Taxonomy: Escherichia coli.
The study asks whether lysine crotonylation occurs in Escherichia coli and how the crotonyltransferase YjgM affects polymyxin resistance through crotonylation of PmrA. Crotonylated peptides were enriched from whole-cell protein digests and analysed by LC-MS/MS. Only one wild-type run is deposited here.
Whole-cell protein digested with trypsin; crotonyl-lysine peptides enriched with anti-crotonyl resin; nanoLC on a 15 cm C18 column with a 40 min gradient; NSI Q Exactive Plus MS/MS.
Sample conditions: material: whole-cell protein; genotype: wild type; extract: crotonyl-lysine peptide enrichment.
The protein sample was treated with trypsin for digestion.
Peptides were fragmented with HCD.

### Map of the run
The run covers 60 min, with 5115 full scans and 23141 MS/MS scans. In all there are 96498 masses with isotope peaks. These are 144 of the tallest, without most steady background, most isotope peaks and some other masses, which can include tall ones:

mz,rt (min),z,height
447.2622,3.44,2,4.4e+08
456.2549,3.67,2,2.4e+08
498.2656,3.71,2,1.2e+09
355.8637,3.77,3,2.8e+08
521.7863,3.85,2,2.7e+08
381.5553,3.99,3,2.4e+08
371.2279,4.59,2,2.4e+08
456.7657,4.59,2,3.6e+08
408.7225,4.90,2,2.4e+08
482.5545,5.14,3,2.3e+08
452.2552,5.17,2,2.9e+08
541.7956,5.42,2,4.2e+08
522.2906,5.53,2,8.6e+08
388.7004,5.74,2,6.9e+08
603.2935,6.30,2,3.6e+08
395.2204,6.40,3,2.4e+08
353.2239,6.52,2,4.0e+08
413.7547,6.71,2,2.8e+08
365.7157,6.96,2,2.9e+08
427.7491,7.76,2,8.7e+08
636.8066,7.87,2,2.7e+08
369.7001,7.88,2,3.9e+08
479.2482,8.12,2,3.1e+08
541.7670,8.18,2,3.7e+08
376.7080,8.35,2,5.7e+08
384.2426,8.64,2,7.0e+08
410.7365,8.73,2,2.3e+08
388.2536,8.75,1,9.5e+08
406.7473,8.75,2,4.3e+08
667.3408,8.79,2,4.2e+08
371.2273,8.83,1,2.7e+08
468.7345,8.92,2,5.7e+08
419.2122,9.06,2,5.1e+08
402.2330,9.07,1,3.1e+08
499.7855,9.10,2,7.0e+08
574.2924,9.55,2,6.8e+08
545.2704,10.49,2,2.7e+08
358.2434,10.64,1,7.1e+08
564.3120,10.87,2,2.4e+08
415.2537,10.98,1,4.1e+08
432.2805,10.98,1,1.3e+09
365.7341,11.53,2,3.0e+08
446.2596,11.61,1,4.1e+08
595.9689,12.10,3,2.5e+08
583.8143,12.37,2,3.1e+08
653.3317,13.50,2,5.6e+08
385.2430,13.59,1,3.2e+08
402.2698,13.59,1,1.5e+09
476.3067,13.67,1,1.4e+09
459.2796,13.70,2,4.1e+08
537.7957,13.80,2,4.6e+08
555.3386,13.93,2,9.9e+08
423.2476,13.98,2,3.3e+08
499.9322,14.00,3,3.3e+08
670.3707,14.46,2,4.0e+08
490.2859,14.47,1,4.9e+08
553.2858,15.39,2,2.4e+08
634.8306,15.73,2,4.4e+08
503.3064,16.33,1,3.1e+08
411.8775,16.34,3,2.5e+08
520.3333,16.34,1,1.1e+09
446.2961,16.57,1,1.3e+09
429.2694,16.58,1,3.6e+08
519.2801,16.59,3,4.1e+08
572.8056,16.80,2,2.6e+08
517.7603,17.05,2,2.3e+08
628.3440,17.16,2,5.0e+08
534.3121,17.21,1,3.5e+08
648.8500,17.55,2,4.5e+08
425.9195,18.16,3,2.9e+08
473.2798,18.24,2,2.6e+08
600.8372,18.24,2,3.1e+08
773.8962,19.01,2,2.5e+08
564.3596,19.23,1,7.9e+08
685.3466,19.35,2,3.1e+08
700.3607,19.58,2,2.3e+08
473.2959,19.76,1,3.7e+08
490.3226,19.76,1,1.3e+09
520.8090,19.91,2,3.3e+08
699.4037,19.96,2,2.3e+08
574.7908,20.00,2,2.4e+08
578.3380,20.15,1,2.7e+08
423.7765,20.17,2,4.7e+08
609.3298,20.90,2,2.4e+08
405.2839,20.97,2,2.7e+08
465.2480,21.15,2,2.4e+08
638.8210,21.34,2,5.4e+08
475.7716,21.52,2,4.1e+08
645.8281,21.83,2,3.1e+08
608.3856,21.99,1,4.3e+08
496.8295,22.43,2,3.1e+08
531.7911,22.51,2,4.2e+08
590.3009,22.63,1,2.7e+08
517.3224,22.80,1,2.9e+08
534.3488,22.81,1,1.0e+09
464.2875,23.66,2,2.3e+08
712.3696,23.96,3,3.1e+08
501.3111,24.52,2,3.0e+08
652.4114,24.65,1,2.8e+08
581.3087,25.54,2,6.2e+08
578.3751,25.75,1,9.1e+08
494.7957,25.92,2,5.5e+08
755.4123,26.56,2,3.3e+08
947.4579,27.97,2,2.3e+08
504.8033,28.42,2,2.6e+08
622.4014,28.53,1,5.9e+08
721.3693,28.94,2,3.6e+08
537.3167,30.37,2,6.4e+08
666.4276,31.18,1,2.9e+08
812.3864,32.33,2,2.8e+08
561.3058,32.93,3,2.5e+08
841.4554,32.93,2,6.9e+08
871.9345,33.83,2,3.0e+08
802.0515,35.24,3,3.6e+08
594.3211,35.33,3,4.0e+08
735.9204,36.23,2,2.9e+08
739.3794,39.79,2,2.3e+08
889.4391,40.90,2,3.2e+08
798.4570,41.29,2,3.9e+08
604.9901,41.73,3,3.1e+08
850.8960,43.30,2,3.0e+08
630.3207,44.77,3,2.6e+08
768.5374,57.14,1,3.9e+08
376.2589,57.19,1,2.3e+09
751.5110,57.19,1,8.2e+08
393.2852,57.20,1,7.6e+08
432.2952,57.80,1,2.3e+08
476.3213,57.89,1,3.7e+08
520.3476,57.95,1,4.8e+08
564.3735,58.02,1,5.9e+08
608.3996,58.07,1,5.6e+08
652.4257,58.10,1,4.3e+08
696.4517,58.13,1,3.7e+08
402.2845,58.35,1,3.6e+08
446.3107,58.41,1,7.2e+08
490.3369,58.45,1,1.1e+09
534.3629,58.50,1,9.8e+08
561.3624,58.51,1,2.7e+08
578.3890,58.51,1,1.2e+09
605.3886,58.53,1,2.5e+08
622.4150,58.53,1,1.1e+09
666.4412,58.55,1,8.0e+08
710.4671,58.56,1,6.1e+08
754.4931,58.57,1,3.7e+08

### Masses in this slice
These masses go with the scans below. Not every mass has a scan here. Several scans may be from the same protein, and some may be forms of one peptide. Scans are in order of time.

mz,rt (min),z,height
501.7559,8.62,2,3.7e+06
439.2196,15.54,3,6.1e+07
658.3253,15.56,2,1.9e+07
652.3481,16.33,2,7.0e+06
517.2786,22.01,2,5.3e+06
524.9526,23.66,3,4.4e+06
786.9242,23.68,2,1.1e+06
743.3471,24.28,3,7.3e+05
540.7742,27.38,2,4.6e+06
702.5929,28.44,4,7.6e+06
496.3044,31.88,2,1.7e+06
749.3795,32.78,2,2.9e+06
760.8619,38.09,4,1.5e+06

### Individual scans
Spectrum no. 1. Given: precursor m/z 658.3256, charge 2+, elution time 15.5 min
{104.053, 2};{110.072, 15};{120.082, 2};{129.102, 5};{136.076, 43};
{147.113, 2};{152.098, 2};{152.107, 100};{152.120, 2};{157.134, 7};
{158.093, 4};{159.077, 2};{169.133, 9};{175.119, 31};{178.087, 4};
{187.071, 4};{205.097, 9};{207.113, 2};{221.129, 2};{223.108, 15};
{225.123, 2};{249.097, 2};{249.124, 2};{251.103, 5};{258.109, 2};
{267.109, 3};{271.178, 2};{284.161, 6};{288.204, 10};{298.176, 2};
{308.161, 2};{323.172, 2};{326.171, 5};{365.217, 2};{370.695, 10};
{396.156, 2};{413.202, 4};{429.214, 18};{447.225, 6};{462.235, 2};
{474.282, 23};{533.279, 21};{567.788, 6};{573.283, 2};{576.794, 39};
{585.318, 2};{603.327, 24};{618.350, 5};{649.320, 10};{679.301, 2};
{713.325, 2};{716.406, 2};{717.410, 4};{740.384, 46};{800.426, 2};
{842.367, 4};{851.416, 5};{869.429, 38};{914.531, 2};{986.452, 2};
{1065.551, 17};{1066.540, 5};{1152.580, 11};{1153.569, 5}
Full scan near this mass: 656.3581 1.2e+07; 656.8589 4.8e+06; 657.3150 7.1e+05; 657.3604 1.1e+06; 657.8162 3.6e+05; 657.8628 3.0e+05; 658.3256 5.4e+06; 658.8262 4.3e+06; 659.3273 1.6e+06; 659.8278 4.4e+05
Marked peaks: 110.072 (immonium H) | 136.076 (immonium Y) | 158.093 (y1-NH3) | 175.119 (y1) | 223.108 (a2) | 249.097 (internal EH-H2O) | 251.103 (b2) | 267.109 (internal EH) | 271.178 (y2-NH3) | 284.161 (internal SK[+68.0262]) | 288.204 (y2) | 298.176 (internal K[+68.0262]E-CO) | 308.161 (internal K[+68.0262]E-H2O) | 326.171 (internal K[+68.0262]E) | 370.695 (y5++) | 413.202 (internal SK[+68.0262]E) | 429.214 (b3-H2O) | 447.225 (b3) | 474.282 (y3) | 533.279 (y7++) | 567.788 (y8-H2O++) | 576.794 (y8++) | 585.318 (y4-H2O) | 603.327 (y4) | 649.320 (precursor-H2O++) | 713.325 (b5) | 740.384 (y5) | 842.367 (b6) | 851.416 (y6-H2O) | 869.429 (y6) | 1065.551 (y7) | 1152.580 (y8)
Peptide: YSK[+68.0262]EHEWLR (firm)

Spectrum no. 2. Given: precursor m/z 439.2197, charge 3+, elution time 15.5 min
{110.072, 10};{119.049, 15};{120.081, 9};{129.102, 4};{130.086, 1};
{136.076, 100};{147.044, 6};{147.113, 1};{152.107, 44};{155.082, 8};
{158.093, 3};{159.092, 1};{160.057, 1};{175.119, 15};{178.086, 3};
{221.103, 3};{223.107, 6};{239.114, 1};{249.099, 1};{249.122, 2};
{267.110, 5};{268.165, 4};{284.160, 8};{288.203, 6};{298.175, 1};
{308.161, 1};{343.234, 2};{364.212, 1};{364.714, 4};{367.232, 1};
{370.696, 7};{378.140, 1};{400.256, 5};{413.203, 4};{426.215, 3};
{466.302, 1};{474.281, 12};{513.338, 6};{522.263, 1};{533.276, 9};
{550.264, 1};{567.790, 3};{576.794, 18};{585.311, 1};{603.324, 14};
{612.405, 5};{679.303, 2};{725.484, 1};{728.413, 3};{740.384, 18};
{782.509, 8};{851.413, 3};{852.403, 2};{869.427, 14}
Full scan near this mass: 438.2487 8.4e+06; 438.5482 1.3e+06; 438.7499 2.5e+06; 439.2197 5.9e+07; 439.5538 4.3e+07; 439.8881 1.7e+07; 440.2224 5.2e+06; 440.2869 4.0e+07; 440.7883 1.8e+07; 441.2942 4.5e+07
Same neutral mass as scan 1, in a different charge state and at about the same time. The peaks in common include scan 1's y2, y3, y4, y5, y5++, y6, y7++ and y8++.
Marked peaks: 110.072 (immonium H) | 136.076 (immonium Y) | 158.093 (y1-NH3) | 159.092 (immonium W) | 175.119 (y1) | 223.107 (a2) | 239.114 (internal EH-CO) | 249.099 (internal EH-H2O) | 267.110 (internal EH) | 284.160 (internal SK[+68.0262]) | 288.203 (y2) | 370.696 (y5++) | 413.203 (internal SK[+68.0262]E) | 426.215 (y6-H2O++) | 474.281 (y3) | 533.276 (y7++) | 550.264 (internal SK[+68.0262]EH) | 567.790 (y8-H2O++) | 576.794 (y8++) | 585.311 (y4-H2O) | 603.324 (y4) | 740.384 (y5) | 851.413 (y6-H2O) | 852.403 (y6-NH3) | 869.427 (y6)
Peptide: YSK[+68.0262]EHEWLR (firm)

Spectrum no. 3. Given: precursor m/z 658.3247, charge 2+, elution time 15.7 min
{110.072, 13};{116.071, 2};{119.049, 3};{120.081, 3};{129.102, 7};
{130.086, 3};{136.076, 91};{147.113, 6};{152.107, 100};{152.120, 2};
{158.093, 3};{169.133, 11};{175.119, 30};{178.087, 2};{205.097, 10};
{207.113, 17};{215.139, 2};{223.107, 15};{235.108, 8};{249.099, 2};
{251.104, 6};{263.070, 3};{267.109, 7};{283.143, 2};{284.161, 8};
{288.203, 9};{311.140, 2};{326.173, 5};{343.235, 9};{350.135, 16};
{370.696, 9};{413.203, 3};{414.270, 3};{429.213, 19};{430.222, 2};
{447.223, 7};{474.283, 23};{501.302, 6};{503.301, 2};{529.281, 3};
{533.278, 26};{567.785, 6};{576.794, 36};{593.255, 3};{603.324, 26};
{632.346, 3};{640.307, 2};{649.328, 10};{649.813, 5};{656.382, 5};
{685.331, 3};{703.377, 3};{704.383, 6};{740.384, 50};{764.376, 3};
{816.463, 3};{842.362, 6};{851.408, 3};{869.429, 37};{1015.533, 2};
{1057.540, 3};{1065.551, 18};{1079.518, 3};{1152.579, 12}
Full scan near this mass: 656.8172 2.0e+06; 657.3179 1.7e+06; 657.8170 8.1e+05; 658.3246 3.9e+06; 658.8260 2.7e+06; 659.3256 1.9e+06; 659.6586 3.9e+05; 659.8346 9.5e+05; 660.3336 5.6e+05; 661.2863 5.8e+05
The same precursor as scan 1 and at about the same time. The peaks in common include scan 1's y4, y5, y5++, y6, y7, y7++, y8 and y8++.
Marked peaks: 110.072 (immonium H) | 136.076 (immonium Y) | 158.093 (y1-NH3) | 175.119 (y1) | 223.107 (a2) | 249.099 (internal EH-H2O) | 251.104 (b2) | 267.109 (internal EH) | 284.161 (internal SK[+68.0262]) | 288.203 (y2) | 326.173 (internal K[+68.0262]E) | 370.696 (y5++) | 413.203 (internal SK[+68.0262]E) | 429.213 (b3-H2O) | 447.223 (b3) | 474.283 (y3) | 533.278 (y7++) | 567.785 (y8-H2O++) | 576.794 (y8++) | 603.324 (y4) | 649.813 (precursor-NH3++) | 740.384 (y5) | 842.362 (b6) | 869.429 (y6) | 1065.551 (y7) | 1152.579 (y8)
Peptide: YSK[+68.0262]EHEWLR (firm)

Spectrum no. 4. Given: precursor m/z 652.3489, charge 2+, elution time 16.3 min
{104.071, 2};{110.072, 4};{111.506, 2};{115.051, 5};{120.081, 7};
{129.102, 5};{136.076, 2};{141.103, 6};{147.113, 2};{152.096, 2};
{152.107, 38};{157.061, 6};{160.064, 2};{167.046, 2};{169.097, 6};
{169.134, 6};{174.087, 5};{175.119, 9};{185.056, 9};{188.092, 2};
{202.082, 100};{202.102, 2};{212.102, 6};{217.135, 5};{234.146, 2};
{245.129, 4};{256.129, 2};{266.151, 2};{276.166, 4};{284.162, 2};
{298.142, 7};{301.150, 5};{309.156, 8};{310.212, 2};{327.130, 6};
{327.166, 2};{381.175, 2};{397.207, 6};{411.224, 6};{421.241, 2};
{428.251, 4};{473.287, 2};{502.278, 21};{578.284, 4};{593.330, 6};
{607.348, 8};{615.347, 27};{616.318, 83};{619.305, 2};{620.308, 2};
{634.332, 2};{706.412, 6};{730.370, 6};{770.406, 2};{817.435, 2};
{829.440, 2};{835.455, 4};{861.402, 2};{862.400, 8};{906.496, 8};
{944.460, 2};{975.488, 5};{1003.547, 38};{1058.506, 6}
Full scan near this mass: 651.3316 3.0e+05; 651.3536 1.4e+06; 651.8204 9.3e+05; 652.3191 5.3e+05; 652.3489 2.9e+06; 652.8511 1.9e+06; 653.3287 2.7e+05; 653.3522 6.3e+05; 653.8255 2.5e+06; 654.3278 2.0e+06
Marked peaks: 129.102 (y1-H2O) | 136.076 (immonium Y) | 147.113 (y1) | 174.087 (a2) | 185.056 (b2-NH3) | 202.082 (b2) | 234.146 (y2) | 298.142 (internal PAE) | 301.150 (b3) | 381.175 (b4-NH3) | 397.207 (y3) | 411.224 (internal PAEL) | 502.278 (y8++) | 593.330 (y4) | 607.348 (internal PAELK[+68.0262]) | 706.412 (y5) | 770.406 (internal PAELK[+68.0262]Y) | 817.435 (y6-H2O) | 835.455 (y6) | 906.496 (y7) | 1003.547 (y8)
Peptide: SNVPAELK[+68.0262]YSK (firm)

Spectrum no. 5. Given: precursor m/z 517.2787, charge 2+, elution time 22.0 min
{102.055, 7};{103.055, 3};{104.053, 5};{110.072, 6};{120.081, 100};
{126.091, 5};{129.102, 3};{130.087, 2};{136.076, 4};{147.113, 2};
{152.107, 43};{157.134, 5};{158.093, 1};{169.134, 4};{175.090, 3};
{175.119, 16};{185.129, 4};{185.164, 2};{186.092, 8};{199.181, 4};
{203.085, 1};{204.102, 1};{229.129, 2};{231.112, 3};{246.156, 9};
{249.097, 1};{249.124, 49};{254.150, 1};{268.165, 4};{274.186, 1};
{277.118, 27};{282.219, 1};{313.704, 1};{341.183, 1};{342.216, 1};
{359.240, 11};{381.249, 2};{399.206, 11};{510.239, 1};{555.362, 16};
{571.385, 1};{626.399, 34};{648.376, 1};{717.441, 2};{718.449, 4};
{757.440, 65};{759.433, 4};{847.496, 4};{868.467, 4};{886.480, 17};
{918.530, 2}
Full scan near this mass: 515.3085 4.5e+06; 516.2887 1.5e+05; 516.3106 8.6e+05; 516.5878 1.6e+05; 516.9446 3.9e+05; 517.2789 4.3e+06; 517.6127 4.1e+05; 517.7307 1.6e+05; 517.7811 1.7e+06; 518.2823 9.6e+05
Marked peaks: 102.055 (immonium E) | 104.053 (immonium M) | 120.081 (immonium F) | 157.134 (internal IA-CO) | 158.093 (y1-NH3) | 175.090 (internal MA-CO) | 175.119 (y1) | 185.129 (internal IA) | 203.085 (internal MA) | 229.129 (y2-NH3) | 246.156 (y2) | 249.124 (a2) | 268.165 (internal AK[+68.0262]) | 277.118 (b2) | 313.704 (y5++) | 342.216 (y3-NH3) | 359.240 (y3) | 381.249 (internal AK[+68.0262]I) | 399.206 (internal MAK[+68.0262]) | 555.362 (y4) | 626.399 (y5) | 757.440 (y6) | 868.467 (y7-H2O) | 886.480 (y7)
Peptide: FEMAK[+68.0262]IAR (firm)

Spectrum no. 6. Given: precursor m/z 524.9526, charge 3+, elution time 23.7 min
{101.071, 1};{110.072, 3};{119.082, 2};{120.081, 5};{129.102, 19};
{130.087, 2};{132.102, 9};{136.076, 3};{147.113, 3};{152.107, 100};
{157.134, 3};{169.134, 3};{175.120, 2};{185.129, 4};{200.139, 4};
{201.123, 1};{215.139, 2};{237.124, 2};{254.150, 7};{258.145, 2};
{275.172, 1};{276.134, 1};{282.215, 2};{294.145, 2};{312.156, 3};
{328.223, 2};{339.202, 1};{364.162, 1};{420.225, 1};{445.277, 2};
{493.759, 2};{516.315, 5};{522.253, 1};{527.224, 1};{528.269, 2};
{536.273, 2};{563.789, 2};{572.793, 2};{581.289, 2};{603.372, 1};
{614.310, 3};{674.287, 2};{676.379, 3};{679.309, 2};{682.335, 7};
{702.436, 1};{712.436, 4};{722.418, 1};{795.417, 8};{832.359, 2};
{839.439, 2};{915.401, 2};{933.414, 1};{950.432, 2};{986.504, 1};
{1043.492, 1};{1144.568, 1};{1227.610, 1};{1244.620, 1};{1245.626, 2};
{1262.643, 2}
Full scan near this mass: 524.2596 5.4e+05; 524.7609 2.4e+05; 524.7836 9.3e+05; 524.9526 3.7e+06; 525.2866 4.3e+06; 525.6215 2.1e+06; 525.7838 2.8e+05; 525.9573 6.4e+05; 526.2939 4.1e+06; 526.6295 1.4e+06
Marked peaks: 110.072 (immonium H) | 120.081 (immonium F) | 132.102 (y1) | 136.076 (immonium Y) | 157.134 (a2) | 185.129 (b2) | 215.139 (y3++) | 328.223 (y2) | 420.225 (b7++) | 493.759 (b8++) | 528.269 (b9-H2O++) | 563.789 (b10-H2O++) | 572.793 (b10++) | 614.310 (b11-H2O++) | 676.379 (b6) | 839.439 (b7) | 986.504 (b8) | 1227.610 (b11-H2O) | 1245.626 (b11)
Peptide: IAKPEHYFSATK[+68.0262]L (firm)

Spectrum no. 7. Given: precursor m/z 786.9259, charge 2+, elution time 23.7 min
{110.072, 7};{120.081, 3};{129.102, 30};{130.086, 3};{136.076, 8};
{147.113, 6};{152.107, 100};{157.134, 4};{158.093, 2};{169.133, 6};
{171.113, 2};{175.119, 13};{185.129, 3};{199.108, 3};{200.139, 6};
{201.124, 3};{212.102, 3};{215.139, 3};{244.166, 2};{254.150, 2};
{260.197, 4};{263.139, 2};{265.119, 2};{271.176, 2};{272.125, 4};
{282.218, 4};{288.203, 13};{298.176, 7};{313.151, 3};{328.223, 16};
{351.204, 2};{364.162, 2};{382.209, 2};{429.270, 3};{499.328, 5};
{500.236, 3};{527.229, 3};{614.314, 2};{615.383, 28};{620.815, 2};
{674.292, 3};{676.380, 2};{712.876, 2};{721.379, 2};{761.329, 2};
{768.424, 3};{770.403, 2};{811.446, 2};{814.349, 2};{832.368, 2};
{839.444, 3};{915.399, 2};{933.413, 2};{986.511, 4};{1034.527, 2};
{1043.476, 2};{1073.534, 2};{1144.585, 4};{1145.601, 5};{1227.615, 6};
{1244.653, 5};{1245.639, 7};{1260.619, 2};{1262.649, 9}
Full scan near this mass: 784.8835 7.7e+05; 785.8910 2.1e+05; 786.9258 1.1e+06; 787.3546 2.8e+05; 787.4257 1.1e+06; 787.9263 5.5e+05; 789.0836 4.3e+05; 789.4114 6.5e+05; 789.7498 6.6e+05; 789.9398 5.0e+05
Same neutral mass as scan 6, in a different charge state and at about the same time. The peaks in common include scan 6's b2, b6, b7, b8, b11 and y2.
Marked peaks: 110.072 (immonium H) | 120.081 (immonium F) | 136.076 (immonium Y) | 157.134 (a2) | 185.129 (b2) | 328.223 (y2) | 364.162 (internal PEH) | 429.270 (y3) | 527.229 (internal PEHY) | 614.314 (b11-H2O++) | 674.292 (internal PEHYF) | 676.380 (b6) | 712.876 (b12-NH3++) | 721.379 (b12++) | 761.329 (internal PEHYFS) | 811.446 (a7) | 839.444 (b7) | 986.511 (b8) | 1034.527 (y8) | 1073.534 (b9) | 1144.585 (b10) | 1227.615 (b11-H2O) | 1245.639 (b11) | 1260.619 (y10)
Peptide: IAKPEHYFSATK[+68.0262]L (firm)

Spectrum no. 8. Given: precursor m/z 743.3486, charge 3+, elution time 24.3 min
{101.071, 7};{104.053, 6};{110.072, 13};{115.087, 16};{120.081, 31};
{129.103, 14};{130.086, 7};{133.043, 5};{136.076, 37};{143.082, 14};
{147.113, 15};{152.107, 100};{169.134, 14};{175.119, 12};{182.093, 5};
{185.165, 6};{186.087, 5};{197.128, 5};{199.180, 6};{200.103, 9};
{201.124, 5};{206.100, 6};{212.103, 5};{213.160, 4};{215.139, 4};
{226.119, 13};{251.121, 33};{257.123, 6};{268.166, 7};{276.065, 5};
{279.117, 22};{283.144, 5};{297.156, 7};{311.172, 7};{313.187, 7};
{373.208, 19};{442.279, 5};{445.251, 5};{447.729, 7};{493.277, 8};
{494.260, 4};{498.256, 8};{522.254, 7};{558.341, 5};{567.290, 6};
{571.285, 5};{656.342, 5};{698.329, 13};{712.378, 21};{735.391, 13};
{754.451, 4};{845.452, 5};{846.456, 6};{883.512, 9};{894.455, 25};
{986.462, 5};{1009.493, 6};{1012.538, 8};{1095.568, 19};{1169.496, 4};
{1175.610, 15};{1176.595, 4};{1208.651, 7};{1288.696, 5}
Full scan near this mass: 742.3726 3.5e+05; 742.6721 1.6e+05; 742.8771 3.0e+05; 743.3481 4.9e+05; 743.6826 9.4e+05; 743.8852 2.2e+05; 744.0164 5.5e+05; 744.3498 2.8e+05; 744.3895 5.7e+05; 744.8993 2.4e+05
Marked peaks: 101.071 (immonium Q) | 104.053 (immonium M) | 110.072 (immonium H) | 115.087 (a2) | 120.081 (immonium F) | 129.103 (y1-H2O) | 130.086 (y1-NH3) | 133.043 (immonium C(cam)) | 136.076 (immonium Y) | 143.082 (b2) | 147.113 (y1) | 257.123 (b3) | 297.156 (internal PQA) | 373.208 (y3) | 447.729 (y8++) | 493.277 (internal PQAK[+68.0262]) | 522.254 (internal PVMGH) | 567.290 (y5) | 656.342 (internal PQAK[+68.0262]Y) | 698.329 (y6) | 894.455 (y8) | 986.462 (y16++) | 1169.496 (y10)
Peptide: AANPQAK[+68.0262]YFC[+57.0215]DPVMGHPEK (firm)

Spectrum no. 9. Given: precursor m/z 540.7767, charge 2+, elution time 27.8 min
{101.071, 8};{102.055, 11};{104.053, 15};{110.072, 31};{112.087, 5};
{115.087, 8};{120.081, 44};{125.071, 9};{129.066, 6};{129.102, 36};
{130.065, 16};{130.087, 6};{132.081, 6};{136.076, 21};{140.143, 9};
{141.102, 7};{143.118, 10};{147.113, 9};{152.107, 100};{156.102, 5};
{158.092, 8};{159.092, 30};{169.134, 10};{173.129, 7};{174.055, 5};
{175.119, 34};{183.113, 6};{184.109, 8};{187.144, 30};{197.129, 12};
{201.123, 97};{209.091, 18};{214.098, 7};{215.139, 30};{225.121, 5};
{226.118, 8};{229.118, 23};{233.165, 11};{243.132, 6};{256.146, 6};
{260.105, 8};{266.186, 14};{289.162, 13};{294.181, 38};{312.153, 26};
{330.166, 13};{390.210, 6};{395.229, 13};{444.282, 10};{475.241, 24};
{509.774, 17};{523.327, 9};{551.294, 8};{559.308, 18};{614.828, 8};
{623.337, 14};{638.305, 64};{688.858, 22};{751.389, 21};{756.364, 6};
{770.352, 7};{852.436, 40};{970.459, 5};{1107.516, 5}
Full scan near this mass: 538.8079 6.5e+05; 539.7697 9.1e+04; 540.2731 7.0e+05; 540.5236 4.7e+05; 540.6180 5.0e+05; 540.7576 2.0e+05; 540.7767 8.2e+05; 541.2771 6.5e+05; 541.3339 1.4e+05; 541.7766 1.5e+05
Marked peaks: 112.087 (immonium R-NH3) | 136.076 (immonium Y) | 158.092 (y1-NH3) | 159.092 (immonium W) | 175.119 (y1) | 201.123 (a2) | 229.118 (b2) | 289.162 (y3) | 312.153 (b3-H2O) | 330.166 (b3) | 475.241 (y4) | 638.305 (y5) | 751.389 (y6) | 852.436 (y7)
Peptide: DITIYWGGR (firm)

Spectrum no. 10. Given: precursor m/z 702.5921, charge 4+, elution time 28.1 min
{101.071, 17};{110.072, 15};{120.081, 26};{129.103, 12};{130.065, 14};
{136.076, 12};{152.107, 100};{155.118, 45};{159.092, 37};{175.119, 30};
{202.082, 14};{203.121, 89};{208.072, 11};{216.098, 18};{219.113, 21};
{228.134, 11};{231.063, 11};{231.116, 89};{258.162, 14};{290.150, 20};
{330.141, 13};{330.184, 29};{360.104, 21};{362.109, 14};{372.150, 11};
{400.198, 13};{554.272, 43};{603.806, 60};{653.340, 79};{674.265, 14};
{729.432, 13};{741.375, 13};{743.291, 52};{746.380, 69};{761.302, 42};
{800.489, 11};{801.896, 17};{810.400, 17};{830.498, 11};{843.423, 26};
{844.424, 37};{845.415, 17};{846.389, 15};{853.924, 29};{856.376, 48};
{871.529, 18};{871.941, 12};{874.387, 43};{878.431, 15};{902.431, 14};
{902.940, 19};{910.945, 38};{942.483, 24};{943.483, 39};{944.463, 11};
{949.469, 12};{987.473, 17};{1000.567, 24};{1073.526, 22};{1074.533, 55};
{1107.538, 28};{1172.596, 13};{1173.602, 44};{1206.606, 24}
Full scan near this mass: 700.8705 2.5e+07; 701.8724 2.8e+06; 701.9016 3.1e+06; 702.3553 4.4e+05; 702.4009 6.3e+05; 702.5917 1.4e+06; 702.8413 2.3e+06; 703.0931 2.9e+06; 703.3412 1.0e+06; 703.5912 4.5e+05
Marked peaks: no ion series assigned
Peptide: none found

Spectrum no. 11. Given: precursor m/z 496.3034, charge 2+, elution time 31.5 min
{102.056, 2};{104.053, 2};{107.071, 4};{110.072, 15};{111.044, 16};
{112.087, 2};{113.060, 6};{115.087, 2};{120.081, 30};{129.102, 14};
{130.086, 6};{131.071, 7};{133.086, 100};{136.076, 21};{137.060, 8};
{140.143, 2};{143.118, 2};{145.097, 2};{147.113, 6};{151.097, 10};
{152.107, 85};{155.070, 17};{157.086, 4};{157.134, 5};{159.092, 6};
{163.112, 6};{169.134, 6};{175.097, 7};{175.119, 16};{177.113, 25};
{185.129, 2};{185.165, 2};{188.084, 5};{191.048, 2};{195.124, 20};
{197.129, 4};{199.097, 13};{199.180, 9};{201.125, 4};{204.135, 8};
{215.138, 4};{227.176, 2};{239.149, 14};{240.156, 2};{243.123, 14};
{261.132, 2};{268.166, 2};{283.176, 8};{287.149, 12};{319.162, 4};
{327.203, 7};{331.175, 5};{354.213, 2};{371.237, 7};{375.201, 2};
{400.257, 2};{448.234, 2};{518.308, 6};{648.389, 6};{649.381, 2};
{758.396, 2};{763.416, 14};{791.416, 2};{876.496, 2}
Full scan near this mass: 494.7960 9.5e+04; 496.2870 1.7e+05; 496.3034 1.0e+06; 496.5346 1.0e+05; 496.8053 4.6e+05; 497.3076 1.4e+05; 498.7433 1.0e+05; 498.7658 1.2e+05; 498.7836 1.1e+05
Marked peaks: no ion series assigned
Peptide: unassigned

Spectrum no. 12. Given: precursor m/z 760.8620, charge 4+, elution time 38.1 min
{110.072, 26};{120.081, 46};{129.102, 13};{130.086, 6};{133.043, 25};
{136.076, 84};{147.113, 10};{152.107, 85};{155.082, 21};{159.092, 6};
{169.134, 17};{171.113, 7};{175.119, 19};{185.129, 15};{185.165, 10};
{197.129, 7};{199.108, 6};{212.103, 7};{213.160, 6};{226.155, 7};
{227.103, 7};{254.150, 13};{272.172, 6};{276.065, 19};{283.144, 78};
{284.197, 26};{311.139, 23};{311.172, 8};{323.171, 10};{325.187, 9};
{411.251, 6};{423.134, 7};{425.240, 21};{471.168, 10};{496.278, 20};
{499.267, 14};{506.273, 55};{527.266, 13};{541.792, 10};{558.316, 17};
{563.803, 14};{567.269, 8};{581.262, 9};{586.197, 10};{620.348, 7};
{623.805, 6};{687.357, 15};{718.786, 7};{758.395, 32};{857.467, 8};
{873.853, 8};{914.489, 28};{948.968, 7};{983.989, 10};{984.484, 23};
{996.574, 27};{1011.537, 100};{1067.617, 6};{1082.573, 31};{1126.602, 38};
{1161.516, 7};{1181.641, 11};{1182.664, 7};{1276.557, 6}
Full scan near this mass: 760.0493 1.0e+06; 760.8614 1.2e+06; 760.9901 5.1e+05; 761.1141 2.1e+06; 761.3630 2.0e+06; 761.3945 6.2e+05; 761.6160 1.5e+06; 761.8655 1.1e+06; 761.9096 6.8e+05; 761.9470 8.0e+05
Marked peaks: 110.072 (immonium H) | 120.081 (immonium F) | 133.043 (immonium C(cam)) | 136.076 (immonium Y) | 155.082 (internal PG) | 169.134 (internal PV-CO) | 171.113 (internal VA) | 175.119 (y1) | 185.165 (internal IV-CO) | 197.129 (internal PV) | 199.108 (internal PE-CO) | 213.160 (internal IV) | 226.155 (internal K[+68.0262]G-CO) | 227.103 (internal PE) | 254.150 (internal K[+68.0262]G) | 276.065 (internal C[+57.0215]D) | 283.144 (a2) | 284.197 (internal IVA) | 311.139 (b2) | 325.187 (internal VAPG) | 411.251 (y3) | 423.134 (internal FC[+57.0215]D) | 471.168 (b3) | 506.273 (y9++) | 527.266 (internal K[+68.0262]GC[+57.0215]I) | 541.792 (y10++) | 558.316 (y4) | 586.197 (b4) | 687.357 (y5) | 758.395 (y6) | 857.467 (y7) | 873.853 (b14++) | 914.489 (y8) | 1011.537 (y9) | 1082.573 (y10) | 1181.641 (y11)
Peptide: YFC[+57.0215]DPVMGHPEK[+68.0262]GC[+57.0215]IVAPGVAEFHVR (firm)

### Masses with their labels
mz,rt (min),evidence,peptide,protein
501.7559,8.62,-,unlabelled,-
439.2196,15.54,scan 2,YSK[+68.0262]EHEWLR,gcvH
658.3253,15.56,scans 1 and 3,YSK[+68.0262]EHEWLR,gcvH
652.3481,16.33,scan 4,SNVPAELK[+68.0262]YSK,gcvH
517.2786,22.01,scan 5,FEMAK[+68.0262]IAR,fre
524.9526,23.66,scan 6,IAKPEHYFSATK[+68.0262]L,pdxY
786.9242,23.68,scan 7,IAKPEHYFSATK[+68.0262]L,pdxY
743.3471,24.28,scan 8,AANPQAK[+68.0262]YFC[+57.0215]DPVMGHPEK,pdxY
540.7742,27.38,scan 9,DITIYWGGR,fre
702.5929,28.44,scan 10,unlabelled,-
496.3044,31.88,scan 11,unlabelled,-
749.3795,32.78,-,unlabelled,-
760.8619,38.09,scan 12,YFC[+57.0215]DPVMGHPEK[+68.0262]GC[+57.0215]IVAPGVAEFHVR,pdxY

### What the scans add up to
- Scans 1, 2, 3 and 4: 2 peptides of Glycine cleavage system H protein (gcvH, P0A6U0). These scans cover residues 2-18 of its 129 residues.
- Scans 5 and 9: 2 peptides of NAD(P)H-flavin reductase (fre, P0AEN3). These scans cover residues 133-141 and 204-211 of its 233 residues.
- Scans 6, 7, 8 and 12: 3 peptides of Pyridoxal kinase PdxY (pdxY, Q8X649). These scans cover residues 102-134 and 275-287 of its 287 residues.